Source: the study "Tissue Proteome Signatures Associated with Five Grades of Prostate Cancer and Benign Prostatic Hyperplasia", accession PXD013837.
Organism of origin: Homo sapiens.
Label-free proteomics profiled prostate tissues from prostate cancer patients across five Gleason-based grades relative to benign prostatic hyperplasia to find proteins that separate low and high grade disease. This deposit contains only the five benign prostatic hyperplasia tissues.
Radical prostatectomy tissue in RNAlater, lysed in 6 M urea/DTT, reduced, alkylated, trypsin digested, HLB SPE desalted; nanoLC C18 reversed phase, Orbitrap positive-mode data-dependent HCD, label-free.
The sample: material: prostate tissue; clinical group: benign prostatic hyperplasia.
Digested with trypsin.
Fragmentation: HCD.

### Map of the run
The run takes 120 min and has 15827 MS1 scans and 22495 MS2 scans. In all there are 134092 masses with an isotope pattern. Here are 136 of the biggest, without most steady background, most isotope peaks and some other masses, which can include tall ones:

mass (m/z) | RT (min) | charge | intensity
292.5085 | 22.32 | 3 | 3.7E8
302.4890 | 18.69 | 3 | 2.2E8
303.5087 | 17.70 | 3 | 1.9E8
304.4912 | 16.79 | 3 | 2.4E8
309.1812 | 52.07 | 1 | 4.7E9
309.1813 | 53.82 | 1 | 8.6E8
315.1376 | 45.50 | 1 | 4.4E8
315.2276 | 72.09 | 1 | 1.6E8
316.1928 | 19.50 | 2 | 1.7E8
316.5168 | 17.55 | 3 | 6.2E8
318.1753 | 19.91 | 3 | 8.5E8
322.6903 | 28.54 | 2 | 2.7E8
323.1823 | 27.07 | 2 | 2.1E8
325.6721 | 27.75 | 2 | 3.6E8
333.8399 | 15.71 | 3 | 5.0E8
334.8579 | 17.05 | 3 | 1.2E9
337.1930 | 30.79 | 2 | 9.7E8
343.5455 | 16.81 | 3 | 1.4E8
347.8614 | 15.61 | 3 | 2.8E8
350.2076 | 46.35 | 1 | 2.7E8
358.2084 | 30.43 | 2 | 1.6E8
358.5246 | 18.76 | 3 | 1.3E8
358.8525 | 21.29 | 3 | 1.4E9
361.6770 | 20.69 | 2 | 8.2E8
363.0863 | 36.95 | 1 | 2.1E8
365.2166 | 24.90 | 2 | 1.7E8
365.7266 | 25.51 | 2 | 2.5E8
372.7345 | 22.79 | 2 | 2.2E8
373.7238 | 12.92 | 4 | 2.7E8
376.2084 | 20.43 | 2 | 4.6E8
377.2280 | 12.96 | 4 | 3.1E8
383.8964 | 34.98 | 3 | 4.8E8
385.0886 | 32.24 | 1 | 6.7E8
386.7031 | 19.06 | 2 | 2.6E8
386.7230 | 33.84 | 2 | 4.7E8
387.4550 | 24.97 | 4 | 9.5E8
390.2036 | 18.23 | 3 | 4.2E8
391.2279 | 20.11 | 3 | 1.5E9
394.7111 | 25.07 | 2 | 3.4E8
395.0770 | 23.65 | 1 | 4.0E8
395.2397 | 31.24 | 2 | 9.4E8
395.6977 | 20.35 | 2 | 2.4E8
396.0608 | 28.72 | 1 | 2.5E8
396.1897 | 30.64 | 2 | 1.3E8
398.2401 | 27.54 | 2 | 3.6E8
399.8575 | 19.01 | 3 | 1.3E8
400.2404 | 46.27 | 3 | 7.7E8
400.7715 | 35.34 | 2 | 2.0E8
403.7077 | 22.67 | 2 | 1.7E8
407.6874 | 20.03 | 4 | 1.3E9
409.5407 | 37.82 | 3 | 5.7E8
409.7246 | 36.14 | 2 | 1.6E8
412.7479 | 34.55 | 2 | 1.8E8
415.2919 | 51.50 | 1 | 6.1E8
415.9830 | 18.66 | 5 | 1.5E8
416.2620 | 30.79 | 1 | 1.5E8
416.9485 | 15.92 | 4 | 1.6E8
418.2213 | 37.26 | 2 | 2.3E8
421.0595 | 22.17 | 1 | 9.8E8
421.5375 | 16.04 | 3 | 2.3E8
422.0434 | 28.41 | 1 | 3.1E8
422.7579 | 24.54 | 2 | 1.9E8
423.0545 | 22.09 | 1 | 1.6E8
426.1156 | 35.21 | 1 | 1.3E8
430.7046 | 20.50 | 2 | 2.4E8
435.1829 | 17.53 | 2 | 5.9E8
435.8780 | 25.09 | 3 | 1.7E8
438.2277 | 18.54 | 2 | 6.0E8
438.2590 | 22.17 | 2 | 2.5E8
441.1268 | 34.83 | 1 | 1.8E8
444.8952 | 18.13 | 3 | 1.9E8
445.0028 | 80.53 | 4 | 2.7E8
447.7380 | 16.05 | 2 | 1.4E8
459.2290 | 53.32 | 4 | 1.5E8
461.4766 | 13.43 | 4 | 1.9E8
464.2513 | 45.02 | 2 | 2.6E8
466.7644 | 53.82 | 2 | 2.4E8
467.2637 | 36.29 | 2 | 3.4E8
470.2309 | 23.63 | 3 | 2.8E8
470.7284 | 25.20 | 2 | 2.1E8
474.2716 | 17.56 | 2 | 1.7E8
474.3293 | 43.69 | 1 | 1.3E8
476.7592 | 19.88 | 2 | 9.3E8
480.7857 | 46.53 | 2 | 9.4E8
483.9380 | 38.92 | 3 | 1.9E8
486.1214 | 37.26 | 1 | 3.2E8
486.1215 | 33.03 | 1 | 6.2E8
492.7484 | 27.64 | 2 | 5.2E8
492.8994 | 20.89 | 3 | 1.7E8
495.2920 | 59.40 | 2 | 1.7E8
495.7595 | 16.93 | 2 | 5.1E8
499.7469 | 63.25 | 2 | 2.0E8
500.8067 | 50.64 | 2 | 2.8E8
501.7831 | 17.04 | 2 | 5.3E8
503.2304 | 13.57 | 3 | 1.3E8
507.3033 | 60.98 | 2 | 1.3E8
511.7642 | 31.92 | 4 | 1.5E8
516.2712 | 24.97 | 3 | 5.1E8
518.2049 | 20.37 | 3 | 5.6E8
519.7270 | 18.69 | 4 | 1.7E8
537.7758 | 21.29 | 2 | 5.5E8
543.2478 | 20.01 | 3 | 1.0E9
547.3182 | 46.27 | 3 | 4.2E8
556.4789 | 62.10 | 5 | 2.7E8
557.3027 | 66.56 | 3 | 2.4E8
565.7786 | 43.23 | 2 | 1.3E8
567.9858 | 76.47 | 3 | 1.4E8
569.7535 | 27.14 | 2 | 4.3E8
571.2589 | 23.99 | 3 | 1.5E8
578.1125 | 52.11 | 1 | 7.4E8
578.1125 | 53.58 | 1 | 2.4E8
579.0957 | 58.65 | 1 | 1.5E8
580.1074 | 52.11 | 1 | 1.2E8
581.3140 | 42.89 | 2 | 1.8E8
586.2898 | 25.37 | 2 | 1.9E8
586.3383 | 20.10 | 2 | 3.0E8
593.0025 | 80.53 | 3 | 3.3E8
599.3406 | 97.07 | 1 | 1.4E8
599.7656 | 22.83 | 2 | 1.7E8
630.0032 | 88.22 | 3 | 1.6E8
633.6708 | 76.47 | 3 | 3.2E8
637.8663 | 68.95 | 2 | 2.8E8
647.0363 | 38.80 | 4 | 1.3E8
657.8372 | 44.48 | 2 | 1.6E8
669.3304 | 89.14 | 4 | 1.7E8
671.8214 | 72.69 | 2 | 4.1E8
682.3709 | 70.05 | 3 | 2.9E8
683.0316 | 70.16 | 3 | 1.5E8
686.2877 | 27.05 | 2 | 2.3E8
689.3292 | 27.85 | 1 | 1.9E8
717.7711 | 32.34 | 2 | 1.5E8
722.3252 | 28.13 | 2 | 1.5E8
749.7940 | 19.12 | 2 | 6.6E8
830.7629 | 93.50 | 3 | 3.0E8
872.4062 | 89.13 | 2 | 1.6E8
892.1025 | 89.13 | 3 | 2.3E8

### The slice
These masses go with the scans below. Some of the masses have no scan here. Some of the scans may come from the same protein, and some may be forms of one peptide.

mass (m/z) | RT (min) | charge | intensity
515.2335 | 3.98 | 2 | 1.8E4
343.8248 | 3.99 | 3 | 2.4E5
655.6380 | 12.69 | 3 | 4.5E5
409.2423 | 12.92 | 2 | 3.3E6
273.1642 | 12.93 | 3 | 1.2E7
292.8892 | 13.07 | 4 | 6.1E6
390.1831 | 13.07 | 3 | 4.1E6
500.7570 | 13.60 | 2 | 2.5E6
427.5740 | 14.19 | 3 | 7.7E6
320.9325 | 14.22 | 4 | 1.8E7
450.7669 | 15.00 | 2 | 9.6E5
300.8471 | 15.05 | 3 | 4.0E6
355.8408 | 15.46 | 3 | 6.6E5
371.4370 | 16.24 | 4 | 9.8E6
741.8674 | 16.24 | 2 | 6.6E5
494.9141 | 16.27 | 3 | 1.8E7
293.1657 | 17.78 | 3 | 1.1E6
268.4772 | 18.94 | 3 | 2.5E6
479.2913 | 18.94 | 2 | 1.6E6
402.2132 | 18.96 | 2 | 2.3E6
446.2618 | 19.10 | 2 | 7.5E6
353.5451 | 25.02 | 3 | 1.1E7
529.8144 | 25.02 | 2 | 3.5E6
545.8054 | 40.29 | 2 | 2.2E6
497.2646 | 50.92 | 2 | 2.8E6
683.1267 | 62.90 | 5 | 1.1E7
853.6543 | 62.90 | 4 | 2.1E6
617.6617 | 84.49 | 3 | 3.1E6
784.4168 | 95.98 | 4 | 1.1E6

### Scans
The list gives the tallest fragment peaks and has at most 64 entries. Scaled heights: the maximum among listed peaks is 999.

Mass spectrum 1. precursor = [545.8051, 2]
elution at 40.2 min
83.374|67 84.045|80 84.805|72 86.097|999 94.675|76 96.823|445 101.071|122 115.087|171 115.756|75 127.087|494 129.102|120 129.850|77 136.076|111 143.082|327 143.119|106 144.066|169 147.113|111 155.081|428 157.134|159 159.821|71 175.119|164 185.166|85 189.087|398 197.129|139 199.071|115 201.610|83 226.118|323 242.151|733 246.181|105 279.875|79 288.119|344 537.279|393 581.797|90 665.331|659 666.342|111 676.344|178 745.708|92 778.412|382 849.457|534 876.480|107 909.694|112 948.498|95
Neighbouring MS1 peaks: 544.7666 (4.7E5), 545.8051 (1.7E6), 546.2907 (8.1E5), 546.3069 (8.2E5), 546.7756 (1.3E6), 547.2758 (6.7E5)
Assigned peaks:
m/z 84.045: Imm-Q-NH3
m/z 86.097: Imm-L/I
m/z 101.071: Imm-Q
m/z 115.087: a2
m/z 143.082: b2
m/z 175.119: y1
m/z 242.151: b3
m/z 537.279: y4
m/z 665.331: y5
m/z 849.457: y7
Proposed peptides:
1) AAVAIQSQFR, very strong, 99%
From: Calmodulin regulator protein PCP4 (PCP4, P48539)

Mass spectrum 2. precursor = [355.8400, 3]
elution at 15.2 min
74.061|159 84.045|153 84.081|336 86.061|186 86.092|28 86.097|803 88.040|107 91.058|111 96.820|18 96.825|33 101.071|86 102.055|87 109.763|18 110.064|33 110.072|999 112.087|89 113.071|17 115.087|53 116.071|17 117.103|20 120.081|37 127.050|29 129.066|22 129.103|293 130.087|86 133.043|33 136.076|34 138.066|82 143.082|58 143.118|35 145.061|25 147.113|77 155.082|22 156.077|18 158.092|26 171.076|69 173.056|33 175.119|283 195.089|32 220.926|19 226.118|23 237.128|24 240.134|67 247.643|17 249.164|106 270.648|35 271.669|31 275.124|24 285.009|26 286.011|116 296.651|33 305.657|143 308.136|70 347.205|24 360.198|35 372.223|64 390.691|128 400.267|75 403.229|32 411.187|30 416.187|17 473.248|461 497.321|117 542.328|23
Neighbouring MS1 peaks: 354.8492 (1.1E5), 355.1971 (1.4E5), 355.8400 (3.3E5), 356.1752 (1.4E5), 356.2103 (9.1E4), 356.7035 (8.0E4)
Assigned peaks: no ion series assigned
Proposed peptides: not identified

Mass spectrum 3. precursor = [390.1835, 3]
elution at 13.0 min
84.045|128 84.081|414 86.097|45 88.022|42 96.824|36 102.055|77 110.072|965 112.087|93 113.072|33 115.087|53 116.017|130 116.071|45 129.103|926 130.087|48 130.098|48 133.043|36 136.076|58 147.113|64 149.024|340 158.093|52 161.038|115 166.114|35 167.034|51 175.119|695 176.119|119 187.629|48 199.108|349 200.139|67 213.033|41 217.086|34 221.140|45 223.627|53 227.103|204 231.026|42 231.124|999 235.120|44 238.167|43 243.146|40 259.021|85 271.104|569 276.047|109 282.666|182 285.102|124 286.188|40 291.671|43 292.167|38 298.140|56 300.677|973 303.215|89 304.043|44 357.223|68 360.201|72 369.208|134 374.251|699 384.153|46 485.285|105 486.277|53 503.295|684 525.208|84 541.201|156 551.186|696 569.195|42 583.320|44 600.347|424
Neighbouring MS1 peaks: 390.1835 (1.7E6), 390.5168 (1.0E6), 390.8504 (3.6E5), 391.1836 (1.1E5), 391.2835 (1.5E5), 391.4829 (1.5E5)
Assigned peaks:
m/z 84.045: Imm-E-H2O
m/z 84.081: Imm-K-NH3
m/z 102.055: Imm-E
m/z 110.072: Imm-H
m/z 112.087: Imm-R-NH3
m/z 116.017: a1
m/z 133.043: Imm-C(cam)
m/z 158.093: y1-NH3
m/z 175.119: y1
m/z 187.629: y3++
m/z 199.108: PE-CO internal
m/z 200.139: AK internal
m/z 227.103: PE internal
m/z 235.120: HP internal
m/z 243.146: y4-H2O++
m/z 276.047: a2
m/z 285.102: b4++
m/z 286.188: y2-NH3
m/z 291.671: y5-H2O++
m/z 292.167: y5-NH3++
m/z 298.140: PEA internal
m/z 300.677: y5++
m/z 303.215: y2
m/z 304.043: b2
m/z 357.223: y3-NH3
m/z 360.201: y6-H2O++
m/z 369.208: y6++
m/z 374.251: y3
m/z 485.285: y4-H2O
m/z 503.295: y4
m/z 541.201: a4
m/z 551.186: b4-H2O
m/z 569.195: b4
m/z 583.320: y5-NH3
m/z 600.347: y5
Proposed peptides:
1) C[Pyro-carbamidomethyl]C[Carbamidomethyl]KHPEAKR, strong, 90%
From: Albumin (ALB, P02768)

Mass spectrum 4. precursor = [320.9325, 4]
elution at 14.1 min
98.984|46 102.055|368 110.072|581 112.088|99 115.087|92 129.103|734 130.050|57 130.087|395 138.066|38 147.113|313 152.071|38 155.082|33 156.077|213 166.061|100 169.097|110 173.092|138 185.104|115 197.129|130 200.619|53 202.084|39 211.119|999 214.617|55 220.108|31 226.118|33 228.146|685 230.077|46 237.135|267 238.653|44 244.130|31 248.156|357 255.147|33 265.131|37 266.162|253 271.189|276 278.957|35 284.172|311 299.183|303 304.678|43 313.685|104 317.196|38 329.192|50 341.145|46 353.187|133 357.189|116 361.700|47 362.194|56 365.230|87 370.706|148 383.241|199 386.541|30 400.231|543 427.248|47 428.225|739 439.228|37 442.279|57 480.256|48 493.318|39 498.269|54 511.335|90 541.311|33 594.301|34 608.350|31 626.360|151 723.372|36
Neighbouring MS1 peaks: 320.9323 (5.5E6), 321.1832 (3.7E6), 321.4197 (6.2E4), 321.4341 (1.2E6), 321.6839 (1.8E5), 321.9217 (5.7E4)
Assigned peaks:
m/z 102.055: Imm-E
m/z 110.072: Imm-H
m/z 112.088: Imm-R-NH3
m/z 129.103: y1-H2O
m/z 130.087: y1-NH3
m/z 147.113: y1
m/z 202.084: ND-CO internal
m/z 211.119: b2-NH3
m/z 214.617: b4++
m/z 228.146: b2
m/z 230.077: ND internal
m/z 237.135: VH internal
m/z 244.130: DK internal
m/z 266.162: y2-H2O
m/z 271.189: a3
m/z 284.172: y2
m/z 299.183: b3
m/z 304.678: y5-H2O++
m/z 313.685: y5++
m/z 357.189: RAE internal
m/z 361.700: y6-H2O++
m/z 362.194: y6-NH3++
m/z 365.230: y3-H2O
m/z 370.706: y6++
m/z 383.241: y3
m/z 400.231: a4
m/z 427.248: y7++
m/z 428.225: b4
m/z 480.256: DKVH internal
m/z 511.335: y4
m/z 541.311: b5
m/z 608.350: y5-H2O
m/z 626.360: y5
m/z 723.372: y6-NH3
Proposed peptides:
1) ARAELNDKVHK, very strong, 99%
From: Myosin-11 (MYH11, P35749)

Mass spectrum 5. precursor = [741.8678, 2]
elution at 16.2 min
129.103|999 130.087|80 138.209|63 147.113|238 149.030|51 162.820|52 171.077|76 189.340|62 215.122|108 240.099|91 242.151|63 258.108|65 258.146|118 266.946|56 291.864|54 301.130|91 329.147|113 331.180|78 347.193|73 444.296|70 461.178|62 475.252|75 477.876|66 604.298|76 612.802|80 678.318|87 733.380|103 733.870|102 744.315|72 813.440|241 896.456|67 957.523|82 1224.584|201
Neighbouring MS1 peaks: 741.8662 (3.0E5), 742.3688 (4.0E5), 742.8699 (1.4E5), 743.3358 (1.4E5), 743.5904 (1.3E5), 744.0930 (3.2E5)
Assigned peaks:
m/z 129.103: y1-H2O
m/z 130.087: y1-NH3
m/z 147.113: y1
m/z 258.146: y2-H2O
m/z 331.180: b3
m/z 347.193: y3
m/z 475.252: y4
m/z 604.298: y5
Proposed peptides:
1) KMAEQYKEQAEK, strong, 90%
From: Myosin-11 (MYH11, P35749)

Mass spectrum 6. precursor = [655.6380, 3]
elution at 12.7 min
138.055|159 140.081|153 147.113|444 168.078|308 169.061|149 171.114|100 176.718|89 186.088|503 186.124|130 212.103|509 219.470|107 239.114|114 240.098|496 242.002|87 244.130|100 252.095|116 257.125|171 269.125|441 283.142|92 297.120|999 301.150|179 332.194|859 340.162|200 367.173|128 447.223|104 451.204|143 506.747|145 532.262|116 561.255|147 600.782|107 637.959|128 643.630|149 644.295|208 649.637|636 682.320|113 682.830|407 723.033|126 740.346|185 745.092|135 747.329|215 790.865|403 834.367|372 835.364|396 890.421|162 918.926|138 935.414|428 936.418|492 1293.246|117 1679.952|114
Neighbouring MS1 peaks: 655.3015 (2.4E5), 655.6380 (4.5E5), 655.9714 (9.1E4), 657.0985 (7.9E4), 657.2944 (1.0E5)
Assigned peaks:
m/z 147.113: y1
m/z 168.078: b2-H2O
m/z 169.061: b2-NH3
m/z 186.088: b2
m/z 186.124: GK internal
m/z 239.114: b3-H2O
m/z 240.098: b3-NH3
m/z 244.130: KD internal
m/z 257.125: b3
m/z 297.120: b4-NH3
m/z 301.150: N[Deamidated]GK internal
m/z 332.194: y3
m/z 367.173: b5-H2O
m/z 447.223: y4
m/z 451.204: b10++
m/z 506.747: b11-NH3++
m/z 532.262: y10++
m/z 561.255: y5
m/z 600.782: b13-NH3++
m/z 649.637: prec-NH3+++
m/z 682.320: y13++
m/z 747.329: y7
m/z 834.367: y8
m/z 835.364: y8 isotope
m/z 935.414: y9
m/z 936.418: y9 isotope
Proposed peptides:
1) QGAGATN[Deamidated]GKDKTSGENDGQK with an M+1 precursor, strong, 90%
From: Calmodulin regulator protein PCP4 (PCP4, P48539)

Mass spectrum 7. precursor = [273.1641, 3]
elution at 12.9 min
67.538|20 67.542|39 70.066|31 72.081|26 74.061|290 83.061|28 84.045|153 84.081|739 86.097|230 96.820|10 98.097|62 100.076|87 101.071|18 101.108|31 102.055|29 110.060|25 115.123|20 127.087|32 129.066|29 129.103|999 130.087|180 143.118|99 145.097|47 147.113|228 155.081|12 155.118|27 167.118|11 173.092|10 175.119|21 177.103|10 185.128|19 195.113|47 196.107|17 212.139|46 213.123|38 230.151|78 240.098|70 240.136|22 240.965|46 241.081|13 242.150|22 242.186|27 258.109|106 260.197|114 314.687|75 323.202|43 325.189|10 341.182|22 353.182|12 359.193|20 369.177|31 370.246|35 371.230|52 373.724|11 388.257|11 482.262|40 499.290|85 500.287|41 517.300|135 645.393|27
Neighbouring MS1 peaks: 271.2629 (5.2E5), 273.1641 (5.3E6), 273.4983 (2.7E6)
Assigned peaks:
m/z 74.061: y1++
m/z 84.045: Imm-E-H2O
m/z 84.081: Imm-K-NH3
m/z 86.097: Imm-L/I
m/z 101.071: Imm-Q
m/z 101.108: Imm-K
m/z 102.055: Imm-E
m/z 129.103: y1-H2O
m/z 130.087: y1-NH3
m/z 145.097: a2
m/z 147.113: y1
m/z 155.081: b2-H2O
m/z 173.092: b2
m/z 242.186: y2-H2O
m/z 260.197: y2
m/z 314.687: y5-NH3++
m/z 323.202: y5++
m/z 341.182: TKE-H2O internal
m/z 359.193: TKE internal
m/z 370.246: y3-H2O
m/z 371.230: y3-NH3
m/z 373.724: y6++
m/z 388.257: y3
m/z 499.290: y4-H2O
m/z 517.300: y4
m/z 645.393: y5
Proposed peptides:
1) ATKEQLK, very strong, 99%
From: Albumin (ALB, P02768)

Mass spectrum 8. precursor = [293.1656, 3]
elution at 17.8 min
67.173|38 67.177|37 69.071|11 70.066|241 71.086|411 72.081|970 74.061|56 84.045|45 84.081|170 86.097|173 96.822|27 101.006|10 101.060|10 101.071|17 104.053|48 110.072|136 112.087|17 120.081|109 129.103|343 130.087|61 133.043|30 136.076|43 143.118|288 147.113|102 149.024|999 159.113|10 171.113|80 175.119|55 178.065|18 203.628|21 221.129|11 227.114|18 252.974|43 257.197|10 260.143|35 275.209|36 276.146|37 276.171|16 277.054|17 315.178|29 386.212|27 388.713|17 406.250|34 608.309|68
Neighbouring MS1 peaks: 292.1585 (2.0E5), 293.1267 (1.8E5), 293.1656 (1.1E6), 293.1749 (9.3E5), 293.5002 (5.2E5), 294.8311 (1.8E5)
Assigned peaks:
m/z 72.081: Imm-V
m/z 74.061: y1++
m/z 84.081: Imm-K-NH3
m/z 104.053: Imm-M
m/z 129.103: y1-H2O
m/z 130.087: y1-NH3
m/z 143.118: a2
m/z 147.113: y1
m/z 171.113: b2
m/z 203.628: y3++
m/z 257.197: y2-H2O
m/z 260.143: y7+++
m/z 275.209: y2
m/z 406.250: y3
m/z 608.309: y5
Proposed peptides:
1) VAVSDMKK, very strong, 98%
From: Cytoplasmic aconitate hydratase (ACO1, P21399)

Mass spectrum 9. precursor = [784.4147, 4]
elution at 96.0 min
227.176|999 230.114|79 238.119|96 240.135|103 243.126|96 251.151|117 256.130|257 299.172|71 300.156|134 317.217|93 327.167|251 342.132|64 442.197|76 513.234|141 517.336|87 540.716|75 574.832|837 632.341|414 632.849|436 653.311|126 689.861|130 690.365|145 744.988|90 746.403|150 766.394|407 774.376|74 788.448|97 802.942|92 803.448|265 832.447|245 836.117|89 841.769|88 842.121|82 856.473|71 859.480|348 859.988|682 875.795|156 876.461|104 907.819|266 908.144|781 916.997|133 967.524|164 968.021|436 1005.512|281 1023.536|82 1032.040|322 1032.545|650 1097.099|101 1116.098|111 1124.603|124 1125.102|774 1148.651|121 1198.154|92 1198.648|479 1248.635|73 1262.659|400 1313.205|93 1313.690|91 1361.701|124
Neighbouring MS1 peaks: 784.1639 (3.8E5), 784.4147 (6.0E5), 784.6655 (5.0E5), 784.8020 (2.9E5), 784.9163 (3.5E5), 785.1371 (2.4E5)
Assigned peaks: no ion series assigned
Proposed peptides: unassigned

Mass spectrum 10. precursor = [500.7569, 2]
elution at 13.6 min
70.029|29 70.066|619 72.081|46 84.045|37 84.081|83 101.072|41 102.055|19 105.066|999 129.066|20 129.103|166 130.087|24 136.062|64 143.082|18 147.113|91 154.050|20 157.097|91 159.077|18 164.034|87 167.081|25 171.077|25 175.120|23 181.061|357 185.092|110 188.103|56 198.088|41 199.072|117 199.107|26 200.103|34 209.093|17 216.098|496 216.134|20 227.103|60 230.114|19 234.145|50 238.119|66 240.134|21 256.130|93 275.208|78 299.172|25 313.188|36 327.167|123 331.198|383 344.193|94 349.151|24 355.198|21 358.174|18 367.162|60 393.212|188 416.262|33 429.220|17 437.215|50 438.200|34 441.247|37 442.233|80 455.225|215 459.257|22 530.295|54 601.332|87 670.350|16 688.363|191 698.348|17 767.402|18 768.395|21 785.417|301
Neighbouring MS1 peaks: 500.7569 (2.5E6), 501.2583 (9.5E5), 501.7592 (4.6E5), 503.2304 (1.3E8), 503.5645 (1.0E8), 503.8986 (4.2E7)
Assigned peaks:
m/z 70.066: Imm-P
m/z 84.045: Imm-Q-NH3
m/z 84.081: Imm-K-NH3
m/z 101.072: Imm-Q
m/z 129.103: y1-H2O
m/z 130.087: y1-NH3
m/z 143.082: AA internal
m/z 147.113: y1
m/z 157.097: PS-CO internal
m/z 159.077: SA internal
m/z 167.081: PS-H2O internal
m/z 185.092: PS internal
m/z 188.103: a2
m/z 198.088: b2-H2O
m/z 199.072: b2-NH3
m/z 200.103: AQ internal
m/z 216.098: b2
m/z 216.134: y2-H2O
m/z 230.114: SAA internal
m/z 234.145: y2
m/z 238.119: PSA-H2O internal
m/z 256.130: PSA internal
m/z 313.188: y3-H2O
m/z 327.167: PSAA internal
m/z 331.198: y3
m/z 358.174: SAAQ internal
m/z 393.212: y8++
m/z 441.247: y4-H2O
m/z 442.233: y4-NH3
m/z 455.225: PSAAQ internal
m/z 459.257: y4
m/z 530.295: y5
m/z 601.332: y6
m/z 670.350: y7-H2O
m/z 688.363: y7
m/z 767.402: y8-H2O
m/z 768.395: y8-NH3
m/z 785.417: y8
Proposed peptides:
1) SQPSAAQPSK, very strong, 99%
From: Synaptopodin-2 (SYNPO2, Q9UMS6)

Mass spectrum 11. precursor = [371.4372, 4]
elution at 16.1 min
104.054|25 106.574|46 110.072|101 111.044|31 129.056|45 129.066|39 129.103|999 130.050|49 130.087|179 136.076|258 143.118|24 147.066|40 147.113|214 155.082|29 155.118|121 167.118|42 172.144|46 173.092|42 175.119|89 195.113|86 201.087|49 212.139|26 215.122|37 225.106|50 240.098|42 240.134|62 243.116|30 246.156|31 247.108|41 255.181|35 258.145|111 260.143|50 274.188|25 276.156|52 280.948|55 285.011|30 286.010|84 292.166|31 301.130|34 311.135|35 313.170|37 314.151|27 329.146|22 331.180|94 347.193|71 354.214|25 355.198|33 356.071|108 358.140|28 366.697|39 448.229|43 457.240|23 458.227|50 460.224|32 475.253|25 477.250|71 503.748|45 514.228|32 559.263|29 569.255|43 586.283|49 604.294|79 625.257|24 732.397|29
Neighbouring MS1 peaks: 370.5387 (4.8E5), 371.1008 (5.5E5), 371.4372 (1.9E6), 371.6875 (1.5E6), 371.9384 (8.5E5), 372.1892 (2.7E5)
The same neutral mass as scan 5, in a different charge state and at about the same time. Recurring here: that scan's b3, y1, y3, y4 and y5.
Assigned peaks:
m/z 104.054: Imm-M
m/z 129.103: y1-H2O
m/z 130.087: y1-NH3
m/z 136.076: Imm-Y
m/z 147.113: y1
m/z 243.116: b2-NH3
m/z 258.145: y2-H2O
m/z 260.143: b2
m/z 276.156: y2
m/z 311.135: AEQ-H2O internal
m/z 313.170: b3-H2O
m/z 314.151: b3-NH3
m/z 329.146: AEQ internal
m/z 331.180: b3
m/z 347.193: y3
m/z 366.697: y6++
m/z 448.229: y7++
m/z 457.240: y4-H2O
m/z 458.227: y4-NH3
m/z 460.224: b4
m/z 475.253: y4
m/z 503.748: y8-NH3++
m/z 586.283: y5-H2O
m/z 604.294: y5
m/z 732.397: y6
Proposed peptides:
1) KMAEQYKEQAEK, very strong, 99%
From: Myosin-11 (MYH11, P35749)

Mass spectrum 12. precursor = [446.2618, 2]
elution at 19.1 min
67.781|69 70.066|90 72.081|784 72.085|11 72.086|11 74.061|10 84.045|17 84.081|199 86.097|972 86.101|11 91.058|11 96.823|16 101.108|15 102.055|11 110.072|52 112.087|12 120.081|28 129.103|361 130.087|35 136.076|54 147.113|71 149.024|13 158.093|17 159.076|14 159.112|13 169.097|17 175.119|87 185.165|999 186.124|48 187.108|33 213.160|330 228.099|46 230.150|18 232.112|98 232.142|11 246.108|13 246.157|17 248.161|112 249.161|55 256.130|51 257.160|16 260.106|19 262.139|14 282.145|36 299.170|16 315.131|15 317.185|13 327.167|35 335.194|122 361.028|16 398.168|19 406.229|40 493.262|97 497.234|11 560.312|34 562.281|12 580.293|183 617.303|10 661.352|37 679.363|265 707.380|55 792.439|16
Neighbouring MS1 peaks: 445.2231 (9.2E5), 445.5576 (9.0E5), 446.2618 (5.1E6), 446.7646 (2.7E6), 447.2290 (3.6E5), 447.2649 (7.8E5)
Assigned peaks:
m/z 72.081: Imm-V
m/z 74.061: Imm-T
m/z 84.081: Imm-K-NH3
m/z 86.097: Imm-L/I
m/z 101.108: Imm-K
m/z 129.103: y1-H2O
m/z 130.087: y1-NH3
m/z 147.113: y1
m/z 159.076: TG internal
m/z 159.112: VS-CO internal
m/z 169.097: VS-H2O internal
m/z 185.165: a2
m/z 187.108: VS internal
m/z 213.160: b2
m/z 228.099: STG-H2O internal
m/z 230.150: y2-H2O
m/z 246.108: STG internal
m/z 248.161: y2
m/z 406.229: y4
m/z 493.262: y5
m/z 562.281: y6-H2O
m/z 580.293: y6
m/z 661.352: y7-H2O
m/z 679.363: y7
Proposed peptides:
1) VIVSSTGTK, weak, 45%
2) VISVSTGTK, very weak, 30%
Two adjacent residues could be the other way round.

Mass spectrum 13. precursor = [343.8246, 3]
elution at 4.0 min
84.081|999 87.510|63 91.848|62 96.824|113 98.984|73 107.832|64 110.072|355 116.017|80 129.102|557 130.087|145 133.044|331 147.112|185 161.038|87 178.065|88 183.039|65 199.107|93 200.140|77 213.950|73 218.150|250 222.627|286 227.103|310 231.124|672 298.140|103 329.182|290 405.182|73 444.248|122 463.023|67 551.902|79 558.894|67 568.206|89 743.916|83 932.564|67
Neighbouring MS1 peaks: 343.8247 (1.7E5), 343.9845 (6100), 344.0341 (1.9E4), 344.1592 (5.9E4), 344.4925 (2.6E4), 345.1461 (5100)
Assigned peaks:
m/z 84.081: Imm-K-NH3
m/z 110.072: Imm-H
m/z 129.102: y1-H2O
m/z 130.087: y1-NH3
m/z 133.044: a1
m/z 147.112: y1
m/z 200.140: y2-H2O
m/z 218.150: y2
m/z 222.627: y4++
m/z 298.140: PEA internal
m/z 329.182: y3-H2O
m/z 444.248: y4
m/z 568.206: b4-H2O
Proposed peptides:
1) C[Carbamidomethyl]C[Carbamidomethyl]KHPEAK, strong, 90%
From: Albumin (ALB, P02768)

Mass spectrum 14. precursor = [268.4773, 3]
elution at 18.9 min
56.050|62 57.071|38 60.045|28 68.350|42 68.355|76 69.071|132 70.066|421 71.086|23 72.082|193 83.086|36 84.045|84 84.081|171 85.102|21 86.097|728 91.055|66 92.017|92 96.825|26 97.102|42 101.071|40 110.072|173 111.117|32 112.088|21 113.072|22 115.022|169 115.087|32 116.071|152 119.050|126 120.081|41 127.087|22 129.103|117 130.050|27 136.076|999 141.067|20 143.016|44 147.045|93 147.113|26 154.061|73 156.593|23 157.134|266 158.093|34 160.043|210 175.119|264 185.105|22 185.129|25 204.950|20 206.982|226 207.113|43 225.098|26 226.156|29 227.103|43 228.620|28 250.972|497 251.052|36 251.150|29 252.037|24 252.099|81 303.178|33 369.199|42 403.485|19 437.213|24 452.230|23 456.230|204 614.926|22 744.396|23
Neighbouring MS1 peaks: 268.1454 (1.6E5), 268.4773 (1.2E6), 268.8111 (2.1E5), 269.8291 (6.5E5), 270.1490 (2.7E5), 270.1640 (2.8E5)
Assigned peaks:
m/z 60.045: Imm-S
m/z 86.097: Imm-L/I
m/z 110.072: Imm-H
m/z 112.088: Imm-R-NH3
m/z 136.076: Imm-Y
m/z 156.593: y2++
m/z 158.093: y1-NH3
m/z 175.119: y1
m/z 185.105: y3++
m/z 207.113: a2
m/z 228.620: y4++
m/z 369.199: y3
m/z 456.230: y4
Proposed peptides:
1) YALSGHR, strong, 85%
From: Platelet-activating factor acetylhydrolase IB subunit beta (PAFAH1B1, P43034)

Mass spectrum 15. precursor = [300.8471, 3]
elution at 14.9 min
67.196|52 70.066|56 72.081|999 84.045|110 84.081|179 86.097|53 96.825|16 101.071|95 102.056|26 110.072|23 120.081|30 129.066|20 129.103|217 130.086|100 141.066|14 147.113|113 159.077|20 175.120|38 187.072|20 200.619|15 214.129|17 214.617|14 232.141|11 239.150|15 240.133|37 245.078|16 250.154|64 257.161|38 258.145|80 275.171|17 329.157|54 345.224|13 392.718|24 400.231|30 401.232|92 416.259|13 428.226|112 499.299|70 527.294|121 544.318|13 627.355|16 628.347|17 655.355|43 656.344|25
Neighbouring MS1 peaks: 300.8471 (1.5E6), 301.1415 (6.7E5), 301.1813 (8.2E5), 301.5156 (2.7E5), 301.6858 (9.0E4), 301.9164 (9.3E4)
Assigned peaks:
m/z 72.081: Imm-V
m/z 84.045: Imm-Q-NH3
m/z 84.081: Imm-K-NH3
m/z 101.071: Imm-Q
m/z 129.103: a2
m/z 130.086: y1-NH3
m/z 147.113: y1
m/z 214.129: GR internal
m/z 214.617: b4++
m/z 257.161: y2-H2O
m/z 258.145: y2-NH3
m/z 275.171: y2
m/z 329.157: GRD internal
m/z 392.718: y7-NH3++
m/z 400.231: a4
m/z 401.232: y7++
m/z 428.226: b4
m/z 499.299: a5
m/z 527.294: b5
Proposed peptides:
1) VGRDVVQK, very strong, 99%
From: Myosin-11 (MYH11, P35749)

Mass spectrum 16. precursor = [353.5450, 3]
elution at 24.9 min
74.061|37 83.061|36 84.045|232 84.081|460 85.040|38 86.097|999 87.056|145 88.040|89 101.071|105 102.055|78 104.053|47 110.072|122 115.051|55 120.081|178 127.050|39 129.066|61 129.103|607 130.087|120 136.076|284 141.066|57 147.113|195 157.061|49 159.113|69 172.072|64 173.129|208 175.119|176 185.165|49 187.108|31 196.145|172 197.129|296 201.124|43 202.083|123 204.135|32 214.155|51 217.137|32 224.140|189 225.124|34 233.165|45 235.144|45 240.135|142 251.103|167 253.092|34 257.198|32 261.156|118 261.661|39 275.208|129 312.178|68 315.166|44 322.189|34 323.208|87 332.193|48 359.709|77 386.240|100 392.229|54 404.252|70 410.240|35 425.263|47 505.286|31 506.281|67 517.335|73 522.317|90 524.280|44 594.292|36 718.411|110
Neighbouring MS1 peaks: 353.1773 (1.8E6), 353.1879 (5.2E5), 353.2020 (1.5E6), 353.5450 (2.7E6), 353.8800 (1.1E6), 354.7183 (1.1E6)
Assigned peaks:
m/z 74.061: y1++
m/z 84.045: Imm-E-H2O
m/z 84.081: Imm-K-NH3
m/z 86.097: Imm-L/I
m/z 87.056: Imm-N
m/z 101.071: a1
m/z 102.055: Imm-E
m/z 129.103: y1-H2O
m/z 130.087: y1-NH3
m/z 147.113: y1
m/z 214.155: a2
m/z 224.140: b2-H2O
m/z 225.124: b2-NH3
m/z 257.198: y2-H2O
m/z 275.208: y2
m/z 315.166: SNL internal
m/z 323.208: b3-H2O
m/z 359.709: y6++
m/z 386.240: y3-H2O
m/z 404.252: y3
m/z 410.240: b4-H2O
m/z 517.335: y4
m/z 524.280: b5-H2O
m/z 718.411: y6
Proposed peptides:
1) QLVSNLEKK, very strong, 99%
From: Myosin-11 (MYH11, P35749)

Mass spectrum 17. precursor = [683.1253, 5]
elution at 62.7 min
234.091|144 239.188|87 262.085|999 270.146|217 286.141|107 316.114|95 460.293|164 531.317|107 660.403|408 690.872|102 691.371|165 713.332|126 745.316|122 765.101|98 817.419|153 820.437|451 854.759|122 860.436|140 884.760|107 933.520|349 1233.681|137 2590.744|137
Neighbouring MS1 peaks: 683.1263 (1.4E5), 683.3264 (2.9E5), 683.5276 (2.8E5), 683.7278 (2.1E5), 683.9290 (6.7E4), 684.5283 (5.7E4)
Assigned peaks:
m/z 234.091: a2
m/z 262.085: b2
m/z 286.141: VAD internal
m/z 316.114: ADE internal
m/z 460.293: y4
m/z 531.317: y9++
m/z 660.403: y6
m/z 690.872: y12++
m/z 691.371: y12++ isotope
m/z 820.437: y7
m/z 933.520: y8
m/z 1233.681: y11
Proposed peptides:
1) TC[Carbamidomethyl]VADESAENC[Carbamidomethyl]DKSLHTLFGDKLC[Carbamidomethyl]TVATLR, strong, 90%
From: Albumin (ALB, P02768)

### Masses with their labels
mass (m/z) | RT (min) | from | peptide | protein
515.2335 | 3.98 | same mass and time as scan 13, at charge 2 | C[Carbamidomethyl]C[Carbamidomethyl]KHPEAK | ALB
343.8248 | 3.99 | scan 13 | C[Carbamidomethyl]C[Carbamidomethyl]KHPEAK | ALB
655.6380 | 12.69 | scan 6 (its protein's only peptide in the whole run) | QGAGATN[Deamidated]GKDKTSGENDGQK with an M+1 precursor | PCP4 (rests on one peptide)
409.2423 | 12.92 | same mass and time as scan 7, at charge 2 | ATKEQLK | ALB
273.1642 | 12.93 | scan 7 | ATKEQLK | ALB
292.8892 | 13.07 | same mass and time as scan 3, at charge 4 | C[Pyro-carbamidomethyl]C[Carbamidomethyl]KHPEAKR | ALB
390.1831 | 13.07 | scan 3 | C[Pyro-carbamidomethyl]C[Carbamidomethyl]KHPEAKR | ALB
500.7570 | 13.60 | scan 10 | SQPSAAQPSK | SYNPO2
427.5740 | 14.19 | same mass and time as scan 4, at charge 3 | ARAELNDKVHK | MYH11
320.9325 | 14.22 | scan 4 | ARAELNDKVHK | MYH11
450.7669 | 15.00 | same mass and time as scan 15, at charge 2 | VGRDVVQK | MYH11
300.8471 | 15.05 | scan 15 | VGRDVVQK | MYH11
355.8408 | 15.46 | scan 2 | no label | -
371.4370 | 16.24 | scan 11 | KMAEQYKEQAEK | MYH11
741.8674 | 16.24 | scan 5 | KMAEQYKEQAEK | MYH11
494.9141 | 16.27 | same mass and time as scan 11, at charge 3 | KMAEQYKEQAEK | MYH11
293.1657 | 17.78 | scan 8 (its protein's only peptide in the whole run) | VAVSDMKK | ACO1 (rests on one peptide)
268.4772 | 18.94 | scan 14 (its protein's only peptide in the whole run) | YALSGHR | PAFAH1B1 (rests on one peptide)
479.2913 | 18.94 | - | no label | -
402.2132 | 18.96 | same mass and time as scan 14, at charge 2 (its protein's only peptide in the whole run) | YALSGHR | PAFAH1B1 (rests on one peptide)
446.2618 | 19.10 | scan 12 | VIVSSTGTK (only a guess) | -
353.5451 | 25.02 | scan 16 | QLVSNLEKK | MYH11
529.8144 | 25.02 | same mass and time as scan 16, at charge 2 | QLVSNLEKK | MYH11
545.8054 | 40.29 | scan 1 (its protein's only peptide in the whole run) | AAVAIQSQFR | PCP4 (rests on one peptide)
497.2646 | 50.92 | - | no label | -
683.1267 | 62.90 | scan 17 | TC[Carbamidomethyl]VADESAENC[Carbamidomethyl]DKSLHTLFGDKLC[Carbamidomethyl]TVATLR | ALB
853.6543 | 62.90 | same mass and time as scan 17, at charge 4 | TC[Carbamidomethyl]VADESAENC[Carbamidomethyl]DKSLHTLFGDKLC[Carbamidomethyl]TVATLR | ALB
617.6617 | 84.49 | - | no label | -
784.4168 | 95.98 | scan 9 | no label | -

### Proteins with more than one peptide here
- Scans 1 and 6: 2 peptides of Calmodulin regulator protein PCP4 (PCP4, P48539). These scans cover residues 5-24 and 42-51 of its 62 residues.
- Scans 3, 7, 13 and 17: 4 peptides of Albumin (ALB, P02768). These scans cover residues 76-105, 461-469 and 563-569 of its 609 residues.
- Scans 4, 5, 11, 15 and 16: 4 peptides of Myosin-11 (MYH11, P35749). These scans cover residues 403-410, 1274-1284, 1441-1449 and 1863-1874 of its 1972 residues.